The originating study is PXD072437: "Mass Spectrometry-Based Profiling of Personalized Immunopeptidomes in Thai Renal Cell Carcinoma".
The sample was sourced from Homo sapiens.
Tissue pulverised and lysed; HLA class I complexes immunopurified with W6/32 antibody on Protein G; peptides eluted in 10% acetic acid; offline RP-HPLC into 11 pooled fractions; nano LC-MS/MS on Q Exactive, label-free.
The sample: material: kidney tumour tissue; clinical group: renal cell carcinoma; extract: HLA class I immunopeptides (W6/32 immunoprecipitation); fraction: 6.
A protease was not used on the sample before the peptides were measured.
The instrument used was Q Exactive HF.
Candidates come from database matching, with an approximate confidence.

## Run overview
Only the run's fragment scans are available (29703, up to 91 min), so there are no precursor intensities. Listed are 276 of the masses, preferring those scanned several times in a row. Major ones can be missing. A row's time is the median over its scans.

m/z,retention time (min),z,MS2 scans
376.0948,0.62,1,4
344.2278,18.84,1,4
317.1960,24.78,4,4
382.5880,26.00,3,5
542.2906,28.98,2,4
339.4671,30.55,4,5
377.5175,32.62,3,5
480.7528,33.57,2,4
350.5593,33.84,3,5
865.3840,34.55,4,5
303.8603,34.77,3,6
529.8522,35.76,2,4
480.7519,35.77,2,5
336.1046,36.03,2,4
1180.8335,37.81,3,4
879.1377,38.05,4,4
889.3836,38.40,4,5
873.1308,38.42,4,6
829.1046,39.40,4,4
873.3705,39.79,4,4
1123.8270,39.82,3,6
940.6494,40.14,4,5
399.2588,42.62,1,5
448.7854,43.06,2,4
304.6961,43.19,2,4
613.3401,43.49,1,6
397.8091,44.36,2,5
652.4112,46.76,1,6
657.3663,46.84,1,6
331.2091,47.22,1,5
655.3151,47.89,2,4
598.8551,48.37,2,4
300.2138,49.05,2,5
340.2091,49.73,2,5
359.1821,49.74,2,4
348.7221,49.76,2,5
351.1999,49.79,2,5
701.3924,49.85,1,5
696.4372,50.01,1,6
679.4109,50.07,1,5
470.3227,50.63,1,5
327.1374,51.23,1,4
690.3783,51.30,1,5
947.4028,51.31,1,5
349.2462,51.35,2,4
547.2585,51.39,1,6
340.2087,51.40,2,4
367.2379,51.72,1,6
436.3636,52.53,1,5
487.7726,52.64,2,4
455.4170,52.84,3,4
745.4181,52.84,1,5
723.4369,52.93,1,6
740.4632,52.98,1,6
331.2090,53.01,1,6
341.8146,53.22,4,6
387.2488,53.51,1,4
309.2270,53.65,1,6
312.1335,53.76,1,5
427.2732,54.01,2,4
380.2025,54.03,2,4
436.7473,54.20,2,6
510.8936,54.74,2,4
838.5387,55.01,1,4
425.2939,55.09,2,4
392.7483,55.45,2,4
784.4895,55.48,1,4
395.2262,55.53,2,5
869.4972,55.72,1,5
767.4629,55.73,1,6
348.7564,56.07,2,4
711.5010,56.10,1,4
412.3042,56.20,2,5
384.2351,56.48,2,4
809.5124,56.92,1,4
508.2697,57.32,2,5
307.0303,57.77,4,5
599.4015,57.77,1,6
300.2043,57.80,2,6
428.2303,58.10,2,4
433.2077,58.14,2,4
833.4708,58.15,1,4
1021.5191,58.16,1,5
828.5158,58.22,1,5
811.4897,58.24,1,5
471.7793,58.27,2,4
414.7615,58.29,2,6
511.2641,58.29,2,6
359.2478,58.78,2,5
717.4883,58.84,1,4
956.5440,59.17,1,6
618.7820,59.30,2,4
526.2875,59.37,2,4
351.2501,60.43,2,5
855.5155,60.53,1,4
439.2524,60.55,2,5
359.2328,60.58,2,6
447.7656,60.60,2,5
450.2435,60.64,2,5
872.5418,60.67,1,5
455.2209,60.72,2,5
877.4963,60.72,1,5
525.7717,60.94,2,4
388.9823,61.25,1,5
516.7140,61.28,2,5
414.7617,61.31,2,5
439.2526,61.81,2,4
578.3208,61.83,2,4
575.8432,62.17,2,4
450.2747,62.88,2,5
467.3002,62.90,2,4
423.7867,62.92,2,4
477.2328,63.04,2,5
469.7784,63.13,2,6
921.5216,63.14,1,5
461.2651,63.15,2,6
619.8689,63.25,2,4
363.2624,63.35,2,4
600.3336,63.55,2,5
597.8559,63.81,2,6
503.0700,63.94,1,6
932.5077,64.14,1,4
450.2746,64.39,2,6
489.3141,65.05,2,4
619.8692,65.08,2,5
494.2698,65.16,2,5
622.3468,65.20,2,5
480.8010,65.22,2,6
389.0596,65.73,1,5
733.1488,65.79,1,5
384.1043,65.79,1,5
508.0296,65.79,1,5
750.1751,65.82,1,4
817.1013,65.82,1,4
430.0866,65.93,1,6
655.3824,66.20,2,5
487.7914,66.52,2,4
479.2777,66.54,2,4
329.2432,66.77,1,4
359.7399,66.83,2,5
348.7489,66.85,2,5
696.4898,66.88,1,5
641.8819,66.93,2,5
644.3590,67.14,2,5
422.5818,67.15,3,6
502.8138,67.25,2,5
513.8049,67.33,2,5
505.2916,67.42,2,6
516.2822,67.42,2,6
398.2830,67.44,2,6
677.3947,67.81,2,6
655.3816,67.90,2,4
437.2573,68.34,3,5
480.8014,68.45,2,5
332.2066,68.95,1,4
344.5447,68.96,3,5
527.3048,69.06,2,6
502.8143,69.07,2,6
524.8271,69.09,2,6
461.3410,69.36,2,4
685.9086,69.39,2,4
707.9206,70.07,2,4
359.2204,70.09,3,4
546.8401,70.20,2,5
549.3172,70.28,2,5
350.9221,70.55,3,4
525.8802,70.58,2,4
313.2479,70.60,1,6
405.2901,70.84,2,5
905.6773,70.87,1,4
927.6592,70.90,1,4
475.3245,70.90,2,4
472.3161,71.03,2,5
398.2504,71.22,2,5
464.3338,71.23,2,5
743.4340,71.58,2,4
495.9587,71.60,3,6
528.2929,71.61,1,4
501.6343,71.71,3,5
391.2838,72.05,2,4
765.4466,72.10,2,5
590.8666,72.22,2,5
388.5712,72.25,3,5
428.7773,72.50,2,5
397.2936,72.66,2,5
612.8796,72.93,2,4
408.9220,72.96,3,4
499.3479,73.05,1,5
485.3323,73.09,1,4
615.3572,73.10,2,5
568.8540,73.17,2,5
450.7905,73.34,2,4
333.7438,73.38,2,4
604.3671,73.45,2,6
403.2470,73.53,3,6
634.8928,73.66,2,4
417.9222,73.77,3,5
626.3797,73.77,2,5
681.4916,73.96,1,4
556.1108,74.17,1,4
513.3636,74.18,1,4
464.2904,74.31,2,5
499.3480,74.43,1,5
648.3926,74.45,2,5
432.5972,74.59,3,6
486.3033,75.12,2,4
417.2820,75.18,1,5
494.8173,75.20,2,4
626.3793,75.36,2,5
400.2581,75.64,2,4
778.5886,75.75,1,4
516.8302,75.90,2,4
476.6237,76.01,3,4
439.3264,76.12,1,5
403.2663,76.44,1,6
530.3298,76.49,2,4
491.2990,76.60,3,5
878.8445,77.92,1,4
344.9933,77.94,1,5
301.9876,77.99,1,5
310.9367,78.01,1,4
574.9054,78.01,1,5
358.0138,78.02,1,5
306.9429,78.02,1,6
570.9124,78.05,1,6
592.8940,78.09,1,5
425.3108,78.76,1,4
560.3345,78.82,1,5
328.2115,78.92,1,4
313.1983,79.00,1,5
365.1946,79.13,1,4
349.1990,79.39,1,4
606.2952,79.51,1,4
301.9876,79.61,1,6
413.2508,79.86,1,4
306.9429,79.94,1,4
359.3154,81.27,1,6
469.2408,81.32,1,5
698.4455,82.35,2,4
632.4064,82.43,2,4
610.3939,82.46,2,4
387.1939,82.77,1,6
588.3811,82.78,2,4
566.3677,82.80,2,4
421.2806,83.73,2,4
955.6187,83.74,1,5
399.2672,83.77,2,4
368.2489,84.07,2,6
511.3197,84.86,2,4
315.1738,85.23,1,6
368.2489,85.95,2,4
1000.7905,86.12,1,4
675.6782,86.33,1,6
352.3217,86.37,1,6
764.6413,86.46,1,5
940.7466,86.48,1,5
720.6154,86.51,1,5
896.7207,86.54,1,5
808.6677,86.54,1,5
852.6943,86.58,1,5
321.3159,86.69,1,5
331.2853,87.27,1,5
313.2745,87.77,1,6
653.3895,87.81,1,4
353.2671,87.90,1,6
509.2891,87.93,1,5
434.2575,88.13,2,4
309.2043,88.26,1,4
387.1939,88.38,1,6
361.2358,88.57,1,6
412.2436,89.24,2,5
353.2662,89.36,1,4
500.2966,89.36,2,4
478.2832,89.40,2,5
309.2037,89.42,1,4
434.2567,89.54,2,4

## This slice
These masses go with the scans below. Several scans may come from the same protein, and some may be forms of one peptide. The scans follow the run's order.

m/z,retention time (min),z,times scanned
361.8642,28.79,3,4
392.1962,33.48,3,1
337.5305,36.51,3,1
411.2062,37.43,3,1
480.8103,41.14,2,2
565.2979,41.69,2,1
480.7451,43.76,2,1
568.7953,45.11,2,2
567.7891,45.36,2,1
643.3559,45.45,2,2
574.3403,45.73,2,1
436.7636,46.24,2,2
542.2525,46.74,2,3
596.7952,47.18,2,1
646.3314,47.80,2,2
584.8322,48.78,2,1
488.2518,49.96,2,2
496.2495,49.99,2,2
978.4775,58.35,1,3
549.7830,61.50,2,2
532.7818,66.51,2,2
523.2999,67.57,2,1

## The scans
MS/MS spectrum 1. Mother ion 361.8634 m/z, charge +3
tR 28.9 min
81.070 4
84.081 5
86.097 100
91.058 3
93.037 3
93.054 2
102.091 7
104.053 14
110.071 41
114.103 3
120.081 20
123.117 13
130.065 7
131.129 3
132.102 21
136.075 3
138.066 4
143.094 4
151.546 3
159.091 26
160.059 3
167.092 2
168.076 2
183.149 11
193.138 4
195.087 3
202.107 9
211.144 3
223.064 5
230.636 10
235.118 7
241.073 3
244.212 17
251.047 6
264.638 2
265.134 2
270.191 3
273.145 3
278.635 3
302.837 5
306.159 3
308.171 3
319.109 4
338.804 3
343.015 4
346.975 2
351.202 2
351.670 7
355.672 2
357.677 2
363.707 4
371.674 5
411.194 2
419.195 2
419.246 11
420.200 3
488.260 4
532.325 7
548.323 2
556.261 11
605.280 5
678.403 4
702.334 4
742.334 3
Putative peptide: HPPSHWPLI
Estimated confidence: fairly high, 95%
Competing matches: none
Ion assignments: 132.102 [y1], 235.118 [b2], 556.261 [b5], 278.635 [b5^2], 742.334 [b6], 371.674 [b6^2], 420.200 [b7^2], 411.194 [b7-H2O^2], 183.149 [int. PL-CO], 211.144 [int. PL], 605.280 [int. PPSHW], 702.334 [int. PPSHWP], 86.097 [L/I immonium], 110.071 [H immonium], 159.091 [W immonium]

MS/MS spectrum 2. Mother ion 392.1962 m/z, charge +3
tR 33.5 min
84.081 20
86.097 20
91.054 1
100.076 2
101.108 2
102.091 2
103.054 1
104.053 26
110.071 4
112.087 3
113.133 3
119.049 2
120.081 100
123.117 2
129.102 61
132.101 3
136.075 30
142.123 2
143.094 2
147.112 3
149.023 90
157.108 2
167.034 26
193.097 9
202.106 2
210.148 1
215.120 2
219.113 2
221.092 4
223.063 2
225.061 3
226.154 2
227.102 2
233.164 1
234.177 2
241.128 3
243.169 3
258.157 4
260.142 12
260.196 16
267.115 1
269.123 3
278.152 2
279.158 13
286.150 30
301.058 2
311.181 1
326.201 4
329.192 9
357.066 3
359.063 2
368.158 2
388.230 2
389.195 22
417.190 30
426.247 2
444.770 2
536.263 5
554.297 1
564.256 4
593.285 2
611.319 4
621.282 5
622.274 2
Putative peptide: REMFGYMKL
Estimated confidence: high, 99%
Competing matches: none
Ion assignments: 132.101 [y1], 260.196 [y2], 554.297 [y4], 611.319 [y5], 286.150 [b2], 417.190 [b3], 564.256 [b4], 621.282 [b5], 243.169 [y2-NH3], 269.123 [b2-NH3], 258.157 [a2], 389.195 [a3], 536.263 [a4], 593.285 [a5], 193.097 [int. GY-CO], 221.092 [int. GY], 260.142 [int. MK], 368.158 [int. FGY], 84.081 [K-NH3 immonium], 86.097 [L/I immonium], 101.108 [K immonium], 104.053 [M immonium], 112.087 [R-NH3 immonium], 120.081 [F immonium], 136.075 [Y immonium]

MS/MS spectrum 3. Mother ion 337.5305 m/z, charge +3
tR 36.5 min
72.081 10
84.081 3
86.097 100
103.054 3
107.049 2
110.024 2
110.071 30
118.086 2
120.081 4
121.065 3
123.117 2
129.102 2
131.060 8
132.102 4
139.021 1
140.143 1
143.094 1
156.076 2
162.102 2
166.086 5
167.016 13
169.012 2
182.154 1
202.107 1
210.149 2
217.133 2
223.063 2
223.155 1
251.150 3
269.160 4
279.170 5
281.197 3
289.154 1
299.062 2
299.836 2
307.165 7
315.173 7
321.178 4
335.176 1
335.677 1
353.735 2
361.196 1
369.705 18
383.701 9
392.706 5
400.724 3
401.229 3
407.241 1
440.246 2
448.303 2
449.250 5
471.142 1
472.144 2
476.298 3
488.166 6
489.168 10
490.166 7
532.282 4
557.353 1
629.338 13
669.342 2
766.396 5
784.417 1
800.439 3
Putative peptide: ILSSRQGHL
Estimated confidence: medium, 75%
Competing matches: another sequence or form - very low, 25%
Ion assignments: 132.102 [y1], 269.160 [y2], 784.417 [y7], 392.706 [y7^2], 449.250 [y8^2], 299.836 [y8^3], 279.170 [b5^2], 440.246 [b8^2], 251.150 [y2-H2O], 766.396 [y7-H2O], 383.701 [y7-H2O^2], 86.097 [L/I immonium], 110.071 [H immonium]

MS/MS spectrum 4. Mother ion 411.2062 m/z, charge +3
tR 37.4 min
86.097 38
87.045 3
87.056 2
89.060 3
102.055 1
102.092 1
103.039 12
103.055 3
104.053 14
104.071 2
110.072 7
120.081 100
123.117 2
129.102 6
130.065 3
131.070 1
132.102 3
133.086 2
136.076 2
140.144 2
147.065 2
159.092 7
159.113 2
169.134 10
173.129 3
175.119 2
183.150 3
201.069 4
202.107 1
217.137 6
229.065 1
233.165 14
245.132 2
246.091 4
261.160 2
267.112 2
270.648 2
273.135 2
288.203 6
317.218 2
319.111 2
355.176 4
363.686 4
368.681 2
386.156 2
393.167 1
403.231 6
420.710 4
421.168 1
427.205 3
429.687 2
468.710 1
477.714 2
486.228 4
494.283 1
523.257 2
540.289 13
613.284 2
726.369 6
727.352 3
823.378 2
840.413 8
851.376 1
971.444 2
Putative peptide: FLMNWHDRL
Estimated confidence: high, 99%
Competing matches: none
Ion assignments: 132.102 [y1], 288.203 [y2], 403.231 [y3], 540.289 [y4], 270.648 [y4^2], 726.369 [y5], 363.686 [y5^2], 840.413 [y6], 420.710 [y6^2], 971.444 [y7], 486.228 [y7^2], 261.160 [b2], 523.257 [y4-NH3], 355.176 [y5-NH3^2], 823.378 [y6-NH3], 477.714 [y7-NH3^2], 233.165 [a2], 217.137 [int. LM-CO], 245.132 [int. LM], 246.091 [int. MN], 86.097 [L/I immonium], 87.056 [N immonium], 104.053 [M immonium], 110.072 [H immonium], 120.081 [F immonium], 159.092 [W immonium]

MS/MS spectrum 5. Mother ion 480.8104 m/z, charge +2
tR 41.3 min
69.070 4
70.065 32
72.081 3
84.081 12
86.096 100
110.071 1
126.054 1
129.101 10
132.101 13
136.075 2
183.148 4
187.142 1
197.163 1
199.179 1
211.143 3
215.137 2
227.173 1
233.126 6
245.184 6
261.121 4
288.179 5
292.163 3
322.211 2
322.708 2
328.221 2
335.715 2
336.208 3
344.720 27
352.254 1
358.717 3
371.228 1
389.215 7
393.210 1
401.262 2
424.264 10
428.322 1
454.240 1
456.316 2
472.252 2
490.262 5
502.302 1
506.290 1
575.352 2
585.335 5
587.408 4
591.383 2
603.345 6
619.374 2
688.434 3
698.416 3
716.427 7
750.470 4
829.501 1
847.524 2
Putative peptide: IPYKTILL
Estimated confidence: high, 98%
Competing matches: none
Ion assignments: 132.101 [y1], 245.184 [y2], 587.408 [y5], 750.470 [y6], 847.524 [y7], 424.264 [y7^2], 211.143 [b2], 502.302 [b4], 603.345 [b5], 716.427 [b6], 358.717 [b6^2], 227.173 [y2-H2O], 585.335 [b5-H2O], 698.416 [b6-H2O], 183.148 [a2], 575.352 [a5], 688.434 [a6], 187.142 [int. TI-CO], 215.137 [int. TI], 233.126 [int. PY-CO], 261.121 [int. PY], 292.163 [int. YK], 328.221 [int. TIL], 389.215 [int. PYK], 393.210 [int. YKT], 456.316 [int. KTIL], 490.262 [int. PYKT], 506.290 [int. YKTI], 70.065 [P immonium], 84.081 [K-NH3 immonium], 86.096 [L/I immonium], 136.075 [Y immonium]

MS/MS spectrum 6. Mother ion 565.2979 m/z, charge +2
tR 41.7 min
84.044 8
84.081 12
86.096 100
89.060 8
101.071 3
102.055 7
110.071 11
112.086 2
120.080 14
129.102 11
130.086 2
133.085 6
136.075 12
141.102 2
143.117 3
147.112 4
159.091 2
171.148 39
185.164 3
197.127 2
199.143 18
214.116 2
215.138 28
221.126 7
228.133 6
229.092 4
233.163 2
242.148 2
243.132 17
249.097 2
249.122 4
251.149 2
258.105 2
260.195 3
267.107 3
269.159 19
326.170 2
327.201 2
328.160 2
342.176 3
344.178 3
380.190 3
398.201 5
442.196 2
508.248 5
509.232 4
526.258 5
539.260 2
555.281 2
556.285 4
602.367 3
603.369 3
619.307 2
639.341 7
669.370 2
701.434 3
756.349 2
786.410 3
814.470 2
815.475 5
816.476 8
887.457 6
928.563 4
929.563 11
Putative peptide: LETFIQEHL
Estimated confidence: high, 99%
Competing matches: none
Ion assignments: 269.159 [y2], 398.201 [y3], 526.258 [y4], 639.341 [y5], 786.410 [y6], 887.457 [y7], 243.132 [b2], 344.178 [b3], 251.149 [y2-H2O], 380.190 [y3-H2O], 508.248 [y4-H2O], 509.232 [y4-NH3], 326.170 [b3-H2O], 215.138 [a2], 556.285 [prec-H2O^2], 221.126 [int. TF-CO], 242.148 [int. IQ], 249.097 [int. EH-H2O], 249.122 [int. TF], 258.105 [int. QE], 267.107 [int. EH], 84.044 [E-H2O immonium], 86.096 [L/I immonium], 101.071 [Q immonium], 102.055 [E immonium], 110.071 [H immonium], 120.080 [F immonium]

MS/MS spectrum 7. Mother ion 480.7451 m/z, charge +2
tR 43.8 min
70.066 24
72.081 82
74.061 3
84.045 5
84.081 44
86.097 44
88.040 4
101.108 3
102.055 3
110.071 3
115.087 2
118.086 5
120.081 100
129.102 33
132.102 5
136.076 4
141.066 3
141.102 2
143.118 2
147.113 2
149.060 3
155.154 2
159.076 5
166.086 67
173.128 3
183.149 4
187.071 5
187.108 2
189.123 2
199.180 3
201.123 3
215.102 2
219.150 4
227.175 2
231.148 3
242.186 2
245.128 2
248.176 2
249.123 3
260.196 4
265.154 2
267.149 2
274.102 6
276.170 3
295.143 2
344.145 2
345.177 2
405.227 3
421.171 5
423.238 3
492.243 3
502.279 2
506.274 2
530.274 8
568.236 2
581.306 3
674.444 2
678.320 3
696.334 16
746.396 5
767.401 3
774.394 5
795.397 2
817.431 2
Putative peptide: KFFTGDVF
Estimated confidence: fairly high, 95%
Competing matches: none
Ion assignments: 166.086 [y1], 265.154 [y2], 276.170 [b2], 423.238 [b3], 581.306 [b5], 696.334 [b6], 795.397 [b7], 405.227 [b3-H2O], 506.274 [b4-H2O], 678.320 [b6-H2O], 101.108 [a1], 248.176 [a2], 141.066 [int. TG-H2O], 159.076 [int. TG], 187.108 [int. DV-CO], 215.102 [int. DV], 249.123 [int. FT], 267.149 [int. FF-CO], 274.102 [int. TGD], 295.143 [int. FF], 421.171 [int. FTGD], 72.081 [V immonium], 74.061 [T immonium], 84.081 [K-NH3 immonium], 88.040 [D immonium], 120.081 [F immonium]

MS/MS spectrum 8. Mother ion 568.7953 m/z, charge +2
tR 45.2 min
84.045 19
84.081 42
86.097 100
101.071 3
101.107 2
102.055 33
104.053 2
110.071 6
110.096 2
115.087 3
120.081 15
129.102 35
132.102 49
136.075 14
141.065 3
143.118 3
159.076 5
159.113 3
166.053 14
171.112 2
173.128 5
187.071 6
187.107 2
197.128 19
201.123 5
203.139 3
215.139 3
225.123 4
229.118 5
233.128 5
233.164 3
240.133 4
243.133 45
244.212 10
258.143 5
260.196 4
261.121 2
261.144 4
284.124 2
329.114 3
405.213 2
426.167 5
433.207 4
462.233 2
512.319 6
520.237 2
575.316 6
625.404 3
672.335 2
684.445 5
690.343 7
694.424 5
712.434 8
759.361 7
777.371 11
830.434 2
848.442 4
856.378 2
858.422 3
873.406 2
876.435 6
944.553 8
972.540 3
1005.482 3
Putative peptide: KEFGLDSVEL
Estimated confidence: high, 99%
Competing matches: none
Ion assignments: 132.102 [y1], 261.144 [y2], 258.143 [b2], 405.213 [b3], 462.233 [b4], 575.316 [b5], 690.343 [b6], 777.371 [b7], 876.435 [b8], 1005.482 [b9], 243.133 [y2-H2O], 240.133 [b2-H2O], 672.335 [b6-H2O], 759.361 [b7-H2O], 858.422 [b8-H2O], 101.107 [a1], 848.442 [a8], 143.118 [int. GL-CO], 159.113 [int. SV-CO], 171.112 [int. GL], 187.107 [int. SV], 201.123 [int. LD-CO], 229.118 [int. LD], 433.207 [int. FGLD], 84.045 [E-H2O immonium], 84.081 [K-NH3 immonium], 86.097 [L/I immonium], 102.055 [E immonium], 120.081 [F immonium]

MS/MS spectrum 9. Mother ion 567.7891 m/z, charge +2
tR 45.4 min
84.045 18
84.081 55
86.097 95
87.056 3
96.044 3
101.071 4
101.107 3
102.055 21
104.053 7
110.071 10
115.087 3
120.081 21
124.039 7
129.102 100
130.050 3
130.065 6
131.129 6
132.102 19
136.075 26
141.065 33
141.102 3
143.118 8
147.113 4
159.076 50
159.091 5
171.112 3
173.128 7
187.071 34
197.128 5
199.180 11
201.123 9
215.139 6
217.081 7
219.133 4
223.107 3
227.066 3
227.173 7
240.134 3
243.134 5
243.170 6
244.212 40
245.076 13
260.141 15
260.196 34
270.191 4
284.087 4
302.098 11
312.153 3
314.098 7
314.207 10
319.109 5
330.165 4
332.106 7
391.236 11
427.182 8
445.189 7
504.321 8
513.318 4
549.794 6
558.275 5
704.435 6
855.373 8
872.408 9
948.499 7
Putative peptide: GEDESLLMKL
Estimated confidence: high, 99%
Competing matches: none
Ion assignments: 132.102 [y1], 260.196 [y2], 391.236 [y3], 504.321 [y4], 704.435 [y6], 948.499 [y8], 187.071 [b2], 302.098 [b3], 243.170 [y2-NH3], 284.087 [b3-H2O], 159.076 [a2], 312.153 [int. ESL-H2O], 314.098 [int. DES-H2O], 314.207 [int. SLL], 330.165 [int. ESL], 332.106 [int. DES], 445.189 [int. DESL], 84.045 [E-H2O immonium], 84.081 [K-NH3 immonium], 86.097 [L/I immonium], 101.107 [K immonium], 102.055 [E immonium], 104.053 [M immonium]

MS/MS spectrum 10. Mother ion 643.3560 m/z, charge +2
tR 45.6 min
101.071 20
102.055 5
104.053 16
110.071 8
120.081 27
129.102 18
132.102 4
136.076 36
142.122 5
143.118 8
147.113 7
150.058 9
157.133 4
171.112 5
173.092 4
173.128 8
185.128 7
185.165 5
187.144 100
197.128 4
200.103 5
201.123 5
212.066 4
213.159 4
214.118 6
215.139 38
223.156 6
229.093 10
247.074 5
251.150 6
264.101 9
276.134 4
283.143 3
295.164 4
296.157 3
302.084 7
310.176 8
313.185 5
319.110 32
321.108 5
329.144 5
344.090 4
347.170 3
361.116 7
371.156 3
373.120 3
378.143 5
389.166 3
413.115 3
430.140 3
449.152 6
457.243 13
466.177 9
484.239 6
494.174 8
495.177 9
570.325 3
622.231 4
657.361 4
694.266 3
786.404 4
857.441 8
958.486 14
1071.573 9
Putative peptide: TIITAESIFYK
Estimated confidence: high, 99%
Competing matches: none
Ion assignments: 147.113 [y1], 310.176 [y2], 457.243 [y3], 570.325 [y4], 657.361 [y5], 786.404 [y6], 857.441 [y7], 958.486 [y8], 1071.573 [y9], 215.139 [b2], 129.102 [y1-H2O], 197.128 [b2-H2O], 187.144 [a2], 173.092 [int. TA], 173.128 [int. SI-CO], 201.123 [int. SI], 389.166 [int. TAES], 102.055 [E immonium], 120.081 [F immonium], 136.076 [Y immonium]

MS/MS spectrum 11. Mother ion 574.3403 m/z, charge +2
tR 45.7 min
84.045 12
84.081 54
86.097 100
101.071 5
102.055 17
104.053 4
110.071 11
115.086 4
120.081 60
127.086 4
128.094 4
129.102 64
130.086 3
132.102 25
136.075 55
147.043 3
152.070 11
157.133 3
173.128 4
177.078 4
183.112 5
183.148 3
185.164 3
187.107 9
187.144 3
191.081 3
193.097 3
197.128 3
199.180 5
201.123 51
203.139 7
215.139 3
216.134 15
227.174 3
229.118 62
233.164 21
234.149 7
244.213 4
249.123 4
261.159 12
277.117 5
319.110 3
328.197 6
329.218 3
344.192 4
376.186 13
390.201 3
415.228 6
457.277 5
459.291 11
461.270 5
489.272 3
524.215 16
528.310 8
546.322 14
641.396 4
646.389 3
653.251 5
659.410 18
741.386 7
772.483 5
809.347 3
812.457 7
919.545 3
Putative peptide: VEFLLSKGAAL
Estimated confidence: high, 99%
Competing matches: none
Ion assignments: 132.102 [y1], 203.139 [y2], 459.291 [y5], 546.322 [y6], 659.410 [y7], 772.483 [y8], 919.545 [y9], 229.118 [b2], 376.186 [b3], 489.272 [b4], 528.310 [y6-H2O], 641.396 [y7-H2O], 201.123 [a2], 199.180 [int. LL-CO], 216.134 [int. SK], 227.174 [int. LL], 233.164 [int. FL-CO], 249.123 [int. EF-CO], 261.159 [int. FL], 277.117 [int. EF], 328.197 [int. KGAA], 329.218 [int. LSK], 344.192 [int. SKGA], 390.201 [int. EFL], 84.045 [E-H2O immonium], 84.081 [K-NH3 immonium], 86.097 [L/I immonium], 102.055 [E immonium], 120.081 [F immonium]

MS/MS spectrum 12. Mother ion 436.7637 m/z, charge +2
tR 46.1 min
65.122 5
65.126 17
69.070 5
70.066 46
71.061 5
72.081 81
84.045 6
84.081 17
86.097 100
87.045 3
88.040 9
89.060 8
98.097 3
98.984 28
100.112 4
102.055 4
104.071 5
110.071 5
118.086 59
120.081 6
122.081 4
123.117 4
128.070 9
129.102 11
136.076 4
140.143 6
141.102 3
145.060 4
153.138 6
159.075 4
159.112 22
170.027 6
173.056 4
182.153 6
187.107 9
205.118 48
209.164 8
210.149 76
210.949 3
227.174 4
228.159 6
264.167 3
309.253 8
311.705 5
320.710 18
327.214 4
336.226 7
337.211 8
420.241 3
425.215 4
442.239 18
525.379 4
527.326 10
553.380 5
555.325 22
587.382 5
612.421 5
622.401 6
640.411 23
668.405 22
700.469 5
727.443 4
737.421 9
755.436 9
Putative peptide: DGLRLLSV
Estimated confidence: fairly high, 90%
Competing matches: none
Ion assignments: 118.086 [y1], 205.118 [y2], 587.382 [y5], 700.469 [y6], 173.056 [b2], 442.239 [b4], 555.325 [b5], 668.405 [b6], 755.436 [b7], 187.107 [y2-H2O], 425.215 [b4-NH3], 737.421 [b7-H2O], 88.040 [a1], 145.060 [a2], 527.326 [a5], 640.411 [a6], 727.443 [a7], 227.174 [int. LL], 327.214 [int. GLR], 72.081 [V immonium], 86.097 [L/I immonium]

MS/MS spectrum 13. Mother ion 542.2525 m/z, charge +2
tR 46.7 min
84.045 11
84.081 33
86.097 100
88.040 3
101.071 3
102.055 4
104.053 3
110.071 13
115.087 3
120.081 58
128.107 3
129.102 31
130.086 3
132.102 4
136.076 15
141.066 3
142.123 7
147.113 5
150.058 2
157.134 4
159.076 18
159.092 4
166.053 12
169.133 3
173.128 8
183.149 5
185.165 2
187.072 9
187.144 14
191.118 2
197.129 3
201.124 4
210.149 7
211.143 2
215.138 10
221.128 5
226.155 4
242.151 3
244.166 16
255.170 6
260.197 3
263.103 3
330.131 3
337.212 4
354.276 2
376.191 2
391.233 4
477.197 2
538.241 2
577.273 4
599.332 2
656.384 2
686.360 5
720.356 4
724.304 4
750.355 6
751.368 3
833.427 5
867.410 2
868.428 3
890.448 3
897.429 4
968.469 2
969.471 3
Putative peptide: DAFSRM(+15.99)PLM
Estimated confidence: medium, 80%
Competing matches: DAFSRMPLM(+15.99) - very low, 20%
These differ only in where the modification sits.
Ion assignments, taking the likeliest candidate: 150.058 [y1], 750.355 [y6], 897.429 [y7], 968.469 [y8], 187.072 [b2], 577.273 [b5], 724.304 [b6], 599.332 [y5-CH4SO], 686.360 [y6-CH4SO], 833.427 [y7-CH4SO], 88.040 [a1], 159.076 [a2], 183.149 [int. PL-CO], 211.143 [int. PL], 538.241 [int. FSRM(+15.99)], 86.097 [L/I immonium], 104.053 [M immonium], 120.081 [F immonium], 969.471 [y8 M+1]

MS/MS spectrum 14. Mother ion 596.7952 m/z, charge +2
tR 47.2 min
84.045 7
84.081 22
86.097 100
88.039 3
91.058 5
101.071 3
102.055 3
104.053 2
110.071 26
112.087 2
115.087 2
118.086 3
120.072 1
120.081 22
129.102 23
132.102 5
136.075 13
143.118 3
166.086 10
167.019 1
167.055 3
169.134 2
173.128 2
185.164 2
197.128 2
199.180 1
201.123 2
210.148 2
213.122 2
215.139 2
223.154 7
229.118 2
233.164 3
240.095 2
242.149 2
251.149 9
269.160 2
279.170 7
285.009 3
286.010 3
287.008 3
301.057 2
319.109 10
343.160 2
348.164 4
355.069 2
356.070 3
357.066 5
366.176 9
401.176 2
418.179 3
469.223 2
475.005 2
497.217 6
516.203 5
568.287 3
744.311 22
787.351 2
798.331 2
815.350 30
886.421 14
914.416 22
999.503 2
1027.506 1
Putative peptide: REDDIDAVIF
Estimated confidence: high, 99%
Competing matches: none
Ion assignments: 166.086 [y1], 279.170 [y2], 401.176 [b3], 516.203 [b4], 744.311 [b6], 815.350 [b7], 914.416 [b8], 1027.506 [b9], 798.331 [b7-NH3], 787.351 [a7], 886.421 [a8], 999.503 [a9], 201.123 [int. DI-CO], 229.118 [int. DI], 84.045 [E-H2O immonium], 86.097 [L/I immonium], 88.039 [D immonium], 102.055 [E immonium], 112.087 [R-NH3 immonium], 120.081 [F immonium]

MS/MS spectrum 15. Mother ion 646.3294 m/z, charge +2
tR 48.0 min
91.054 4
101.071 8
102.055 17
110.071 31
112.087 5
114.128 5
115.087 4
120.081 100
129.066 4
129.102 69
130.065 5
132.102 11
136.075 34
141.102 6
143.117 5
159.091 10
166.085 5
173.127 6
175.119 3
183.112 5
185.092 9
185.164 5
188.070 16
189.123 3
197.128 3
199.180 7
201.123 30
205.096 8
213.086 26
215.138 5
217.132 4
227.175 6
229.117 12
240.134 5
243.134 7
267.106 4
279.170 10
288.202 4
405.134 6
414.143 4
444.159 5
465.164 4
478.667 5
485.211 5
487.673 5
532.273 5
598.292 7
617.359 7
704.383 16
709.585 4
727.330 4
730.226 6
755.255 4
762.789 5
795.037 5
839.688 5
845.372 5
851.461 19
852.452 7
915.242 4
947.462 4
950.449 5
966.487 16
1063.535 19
Putative peptide: VEPDFSSIERL
Estimated confidence: high, 99%
Competing matches: none
Ion assignments: 132.102 [y1], 288.202 [y2], 617.359 [y5], 851.461 [y7], 966.487 [y8], 1063.535 [y9], 532.273 [y9^2], 229.117 [b2], 201.123 [a2], 102.055 [E immonium], 112.087 [R-NH3 immonium], 120.081 [F immonium]

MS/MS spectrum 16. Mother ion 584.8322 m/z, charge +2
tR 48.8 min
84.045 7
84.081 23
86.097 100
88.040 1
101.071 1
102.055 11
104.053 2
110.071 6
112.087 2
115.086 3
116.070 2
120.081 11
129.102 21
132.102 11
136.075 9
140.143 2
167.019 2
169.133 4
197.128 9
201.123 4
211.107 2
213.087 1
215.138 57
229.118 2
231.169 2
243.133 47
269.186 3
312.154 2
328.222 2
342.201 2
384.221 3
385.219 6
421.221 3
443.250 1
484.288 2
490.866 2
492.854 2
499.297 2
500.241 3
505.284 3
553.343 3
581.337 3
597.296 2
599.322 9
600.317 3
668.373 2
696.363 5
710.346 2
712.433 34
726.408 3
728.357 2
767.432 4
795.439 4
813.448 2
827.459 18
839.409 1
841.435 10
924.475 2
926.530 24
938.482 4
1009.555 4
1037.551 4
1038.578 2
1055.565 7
Putative peptide: LEVDLRDPVL
Estimated confidence: high, 99%
Competing matches: none
Ion assignments: 132.102 [y1], 231.169 [y2], 328.222 [y3], 443.250 [y4], 712.433 [y6], 827.459 [y7], 926.530 [y8], 1055.565 [y9], 243.133 [b2], 342.201 [b3], 726.408 [b6], 841.435 [b7], 421.221 [b7^2], 938.482 [b8], 1037.551 [b9], 581.337 [y5-H2O], 215.138 [a2], 813.448 [a7], 169.133 [int. PV-CO], 197.128 [int. PV], 201.123 [int. EV-CO], 211.107 [int. EV-H2O], 213.087 [int. DP], 229.118 [int. EV], 312.154 [int. DPV], 385.219 [int. DLR], 484.288 [int. VDLR], 500.241 [int. DLRD], 84.045 [E-H2O immonium], 86.097 [L/I immonium], 88.040 [D immonium], 102.055 [E immonium], 112.087 [R-NH3 immonium]

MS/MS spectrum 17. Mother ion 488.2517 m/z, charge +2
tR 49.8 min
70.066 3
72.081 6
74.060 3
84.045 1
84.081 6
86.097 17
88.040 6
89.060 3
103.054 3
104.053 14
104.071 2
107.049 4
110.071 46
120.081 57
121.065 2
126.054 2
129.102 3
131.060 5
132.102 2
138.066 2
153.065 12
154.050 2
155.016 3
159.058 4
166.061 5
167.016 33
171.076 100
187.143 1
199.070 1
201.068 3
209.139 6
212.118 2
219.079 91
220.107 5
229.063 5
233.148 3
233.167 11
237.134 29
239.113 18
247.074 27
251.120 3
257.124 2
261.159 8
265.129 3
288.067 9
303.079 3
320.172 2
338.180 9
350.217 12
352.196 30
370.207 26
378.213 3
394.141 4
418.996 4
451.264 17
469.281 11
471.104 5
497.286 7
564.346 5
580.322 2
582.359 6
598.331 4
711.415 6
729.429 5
Putative peptide: DMFIVHTI
Estimated confidence: high, 99%
Competing matches: none
Ion assignments: 132.102 [y1], 233.148 [y2], 370.207 [y3], 582.359 [y5], 729.429 [y6], 247.074 [b2], 394.141 [b3], 352.196 [y3-H2O], 451.264 [y4-H2O], 564.346 [y5-H2O], 711.415 [y6-H2O], 229.063 [b2-H2O], 88.040 [a1], 219.079 [a2], 209.139 [int. VH-CO], 237.134 [int. VH], 239.113 [int. HT], 261.159 [int. FI], 320.172 [int. VHT-H2O], 338.180 [int. VHT], 350.217 [int. IVH], 497.286 [int. FIVH], 72.081 [V immonium], 74.060 [T immonium], 86.097 [L/I immonium], 104.053 [M immonium], 110.071 [H immonium], 120.081 [F immonium]

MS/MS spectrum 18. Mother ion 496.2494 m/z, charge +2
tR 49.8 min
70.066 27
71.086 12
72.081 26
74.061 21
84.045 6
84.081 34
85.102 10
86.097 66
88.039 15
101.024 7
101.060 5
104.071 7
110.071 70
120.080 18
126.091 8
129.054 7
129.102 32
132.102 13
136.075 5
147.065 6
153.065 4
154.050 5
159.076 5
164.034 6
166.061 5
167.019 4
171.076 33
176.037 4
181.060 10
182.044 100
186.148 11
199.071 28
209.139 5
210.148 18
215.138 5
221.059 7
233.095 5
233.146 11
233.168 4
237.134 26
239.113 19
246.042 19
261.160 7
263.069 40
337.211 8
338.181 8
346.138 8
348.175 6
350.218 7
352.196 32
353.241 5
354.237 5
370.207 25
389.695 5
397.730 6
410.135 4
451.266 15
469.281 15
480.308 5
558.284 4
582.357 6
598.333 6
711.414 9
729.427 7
Against scan 17, the neutral mass is about 16.00 Da heavier. Shared peaks include that scan's y1, y2, y3, y5 and y6. Shifted by that mass: scan 17's b2 to 263.069, b3 to 410.135.
Putative peptide: DM(+15.99)FIVHTI
Estimated confidence: high, 99%
Competing matches: none
Ion assignments: 132.102 [y1], 233.146 [y2], 370.207 [y3], 469.281 [y4], 582.357 [y5], 729.427 [y6], 263.069 [b2], 410.135 [b3], 215.138 [y2-H2O], 352.196 [y3-H2O], 451.266 [y4-H2O], 711.414 [y6-H2O], 199.071 [b2-CH4SO], 346.138 [b3-CH4SO], 88.039 [a1], 338.181 [int. VHT], 350.218 [int. IVH], 72.081 [V immonium], 74.061 [T immonium], 86.097 [L/I immonium], 110.071 [H immonium], 120.080 [F immonium]

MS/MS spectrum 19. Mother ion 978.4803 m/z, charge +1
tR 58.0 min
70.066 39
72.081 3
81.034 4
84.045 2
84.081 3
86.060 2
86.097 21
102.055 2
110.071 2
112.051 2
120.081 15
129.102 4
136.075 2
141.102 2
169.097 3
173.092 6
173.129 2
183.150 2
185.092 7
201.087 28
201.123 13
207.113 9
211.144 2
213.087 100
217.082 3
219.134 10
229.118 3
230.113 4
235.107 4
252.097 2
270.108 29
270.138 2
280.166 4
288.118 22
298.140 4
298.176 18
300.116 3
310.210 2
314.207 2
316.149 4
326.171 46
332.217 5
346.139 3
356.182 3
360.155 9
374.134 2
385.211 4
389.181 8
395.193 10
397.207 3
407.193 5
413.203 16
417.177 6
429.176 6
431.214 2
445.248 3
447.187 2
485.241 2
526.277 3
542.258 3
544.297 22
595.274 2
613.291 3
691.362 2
Putative peptide: AESFPDISL
Estimated confidence: high, 99%
Competing matches: none
Ion assignments: 219.134 [y2], 332.217 [y3], 544.297 [y5], 691.362 [y6], 201.087 [b2], 288.118 [b3], 201.123 [y2-H2O], 314.207 [y3-H2O], 417.177 [b4-H2O], 173.092 [a2], 298.140 [int. DIS-H2O], 316.149 [int. DIS], 326.171 [int. PDI], 360.155 [int. FPD], 413.203 [int. PDIS], 447.187 [int. SFPD], 70.066 [P immonium], 84.045 [E-H2O immonium], 86.097 [L/I immonium], 102.055 [E immonium], 120.081 [F immonium]

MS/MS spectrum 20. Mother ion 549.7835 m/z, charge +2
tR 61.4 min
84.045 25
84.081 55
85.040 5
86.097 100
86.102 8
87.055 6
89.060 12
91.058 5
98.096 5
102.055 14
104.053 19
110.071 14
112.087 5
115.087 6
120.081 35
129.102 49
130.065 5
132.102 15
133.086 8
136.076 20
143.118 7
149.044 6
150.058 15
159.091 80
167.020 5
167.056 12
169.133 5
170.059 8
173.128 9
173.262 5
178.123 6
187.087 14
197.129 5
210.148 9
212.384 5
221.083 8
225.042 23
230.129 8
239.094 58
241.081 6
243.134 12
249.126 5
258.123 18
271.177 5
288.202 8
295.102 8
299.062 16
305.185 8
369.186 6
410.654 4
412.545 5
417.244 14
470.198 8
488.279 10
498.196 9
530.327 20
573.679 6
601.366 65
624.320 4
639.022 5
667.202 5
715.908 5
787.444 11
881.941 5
Putative peptide: (-17.03)-QEAWALERL
Estimated confidence: high, 99%
Competing matches: none
Ion assignments: 132.102 [y1], 288.202 [y2], 417.244 [y3], 530.327 [y4], 601.366 [y5], 787.444 [y6], 241.081 [b2], 498.196 [b4], 271.177 [y2-NH3], 84.045 [a1], 86.097 [L/I immonium], 102.055 [E immonium], 112.087 [R-NH3 immonium], 159.091 [W immonium]

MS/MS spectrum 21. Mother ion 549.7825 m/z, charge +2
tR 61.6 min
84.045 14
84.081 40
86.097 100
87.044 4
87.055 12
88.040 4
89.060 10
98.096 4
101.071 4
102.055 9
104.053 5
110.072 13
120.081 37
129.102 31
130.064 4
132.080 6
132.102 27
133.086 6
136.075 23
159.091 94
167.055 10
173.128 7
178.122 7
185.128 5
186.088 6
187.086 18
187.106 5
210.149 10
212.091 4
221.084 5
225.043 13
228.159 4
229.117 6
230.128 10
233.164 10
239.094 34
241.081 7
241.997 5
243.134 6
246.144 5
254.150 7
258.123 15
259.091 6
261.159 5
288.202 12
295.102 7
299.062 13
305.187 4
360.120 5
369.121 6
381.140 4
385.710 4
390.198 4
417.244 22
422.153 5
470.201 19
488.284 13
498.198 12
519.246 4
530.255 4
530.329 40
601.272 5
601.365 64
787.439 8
Same precursor as scan 20 and at about the same time. Recurring here: scan 20's b2, b4, y1, y2, y3, y4, y5 and y6.
Putative peptide: (-17.03)-QEAWALERL
Estimated confidence: high, 99%
Competing matches: none
Ion assignments: 132.102 [y1], 288.202 [y2], 417.244 [y3], 530.329 [y4], 601.365 [y5], 787.439 [y6], 241.081 [b2], 498.198 [b4], 385.710 [y6-NH3^2], 84.045 [a1], 470.201 [a4], 185.128 [int. AL], 230.128 [int. AW-CO], 243.134 [int. LE], 258.123 [int. AW], 86.097 [L/I immonium], 101.071 [Q immonium], 102.055 [E immonium], 159.091 [W immonium]

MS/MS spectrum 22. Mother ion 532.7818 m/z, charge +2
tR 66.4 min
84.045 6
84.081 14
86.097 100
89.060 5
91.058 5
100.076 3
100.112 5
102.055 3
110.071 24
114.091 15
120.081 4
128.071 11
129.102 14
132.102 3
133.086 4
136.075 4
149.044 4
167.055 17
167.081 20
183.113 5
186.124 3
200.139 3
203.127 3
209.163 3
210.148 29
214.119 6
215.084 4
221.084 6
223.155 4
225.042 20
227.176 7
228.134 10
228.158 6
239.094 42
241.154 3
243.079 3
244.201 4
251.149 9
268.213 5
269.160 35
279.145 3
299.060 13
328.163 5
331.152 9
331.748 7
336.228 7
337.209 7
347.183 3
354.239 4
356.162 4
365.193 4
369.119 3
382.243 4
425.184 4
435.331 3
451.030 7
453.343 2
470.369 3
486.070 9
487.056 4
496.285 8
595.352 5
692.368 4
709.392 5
Putative peptide: (-17.03)-QMLNVNIHL
Estimated confidence: high, 99%
Competing matches: none
Ion assignments: 132.102 [y1], 269.160 [y2], 382.243 [y3], 496.285 [y4], 595.352 [y5], 709.392 [y6], 243.079 [b2], 356.162 [b3], 114.091 [y1-H2O], 251.149 [y2-H2O], 692.368 [y6-NH3], 84.045 [a1], 215.084 [a2], 328.163 [a3], 365.193 [int. NIH], 86.097 [L/I immonium], 110.071 [H immonium]

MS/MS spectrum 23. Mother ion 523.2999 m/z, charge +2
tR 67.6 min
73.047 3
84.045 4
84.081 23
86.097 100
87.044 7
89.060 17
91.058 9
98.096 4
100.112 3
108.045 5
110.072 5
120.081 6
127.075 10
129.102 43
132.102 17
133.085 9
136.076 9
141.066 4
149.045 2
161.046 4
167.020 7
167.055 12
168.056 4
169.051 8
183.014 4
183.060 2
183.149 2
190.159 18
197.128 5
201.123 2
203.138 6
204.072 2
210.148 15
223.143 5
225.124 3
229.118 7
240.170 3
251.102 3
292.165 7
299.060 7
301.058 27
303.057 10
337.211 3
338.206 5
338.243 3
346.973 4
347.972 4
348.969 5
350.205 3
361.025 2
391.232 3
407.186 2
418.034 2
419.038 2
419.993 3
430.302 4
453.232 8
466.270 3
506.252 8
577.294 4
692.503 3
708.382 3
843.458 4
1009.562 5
Putative peptide: (-17.03)-QLLDYKVAL
Estimated confidence: high, 99%
Competing matches: none
Ion assignments: 132.102 [y1], 203.138 [y2], 430.302 [y4], 708.382 [y6], 225.124 [b2], 338.206 [b3], 453.232 [b4], 843.458 [b7], 84.045 [a1], 197.128 [a2], 391.232 [int. YKV], 84.081 [K-NH3 immonium], 86.097 [L/I immonium], 136.076 [Y immonium]

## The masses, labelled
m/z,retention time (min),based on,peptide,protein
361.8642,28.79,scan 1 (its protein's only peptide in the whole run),HPPSHWPLI,CTNNB1 (rests on one peptide)
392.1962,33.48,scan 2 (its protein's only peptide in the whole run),REMFGYMKL,NDUFC2 (or a close relative) (rests on one peptide)
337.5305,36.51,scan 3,ILSSRQGHL (uncertain),-
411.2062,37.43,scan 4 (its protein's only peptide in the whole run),FLMNWHDRL,DYNC2H1 (rests on one peptide)
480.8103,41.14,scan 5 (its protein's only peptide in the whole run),IPYKTILL,AFDN (rests on one peptide)
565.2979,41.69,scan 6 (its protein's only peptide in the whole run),LETFIQEHL,CD151 (rests on one peptide)
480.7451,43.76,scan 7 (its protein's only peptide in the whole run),KFFTGDVF,SAE1 (rests on one peptide)
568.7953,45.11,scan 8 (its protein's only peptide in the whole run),KEFGLDSVEL,FOLH1 (rests on one peptide)
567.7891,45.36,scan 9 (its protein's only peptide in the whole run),GEDESLLMKL,PPP6R3 (rests on one peptide)
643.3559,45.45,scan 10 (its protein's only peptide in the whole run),TIITAESIFYK,GATAD1 (rests on one peptide)
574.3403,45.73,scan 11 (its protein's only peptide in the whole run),VEFLLSKGAAL,TANC1 (rests on one peptide)
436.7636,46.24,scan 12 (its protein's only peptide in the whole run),DGLRLLSV,RCE1 (rests on one peptide)
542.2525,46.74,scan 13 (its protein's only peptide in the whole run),DAFSRM(+15.99)PLM (site uncertain),KMT2C (rests on one peptide)
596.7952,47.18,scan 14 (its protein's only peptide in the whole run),REDDIDAVIF,FMO5 (rests on one peptide)
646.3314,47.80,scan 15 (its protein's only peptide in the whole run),VEPDFSSIERL,INF2 (rests on one peptide)
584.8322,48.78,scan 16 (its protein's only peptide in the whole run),LEVDLRDPVL,BBS9 (rests on one peptide)
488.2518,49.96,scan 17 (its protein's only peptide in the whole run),DMFIVHTI,ACTN4 (rests on one peptide)
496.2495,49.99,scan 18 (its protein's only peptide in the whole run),DM(+15.99)FIVHTI,ACTN4 (rests on one peptide)
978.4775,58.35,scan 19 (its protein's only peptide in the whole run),AESFPDISL,EGR1 (rests on one peptide)
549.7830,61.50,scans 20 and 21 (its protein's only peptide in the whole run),(-17.03)-QEAWALERL,RIPOR1 (rests on one peptide)
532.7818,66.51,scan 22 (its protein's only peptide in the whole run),(-17.03)-QMLNVNIHL,OTUD1 (rests on one peptide)
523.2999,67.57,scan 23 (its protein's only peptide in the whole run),(-17.03)-QLLDYKVAL,ENPEP (rests on one peptide)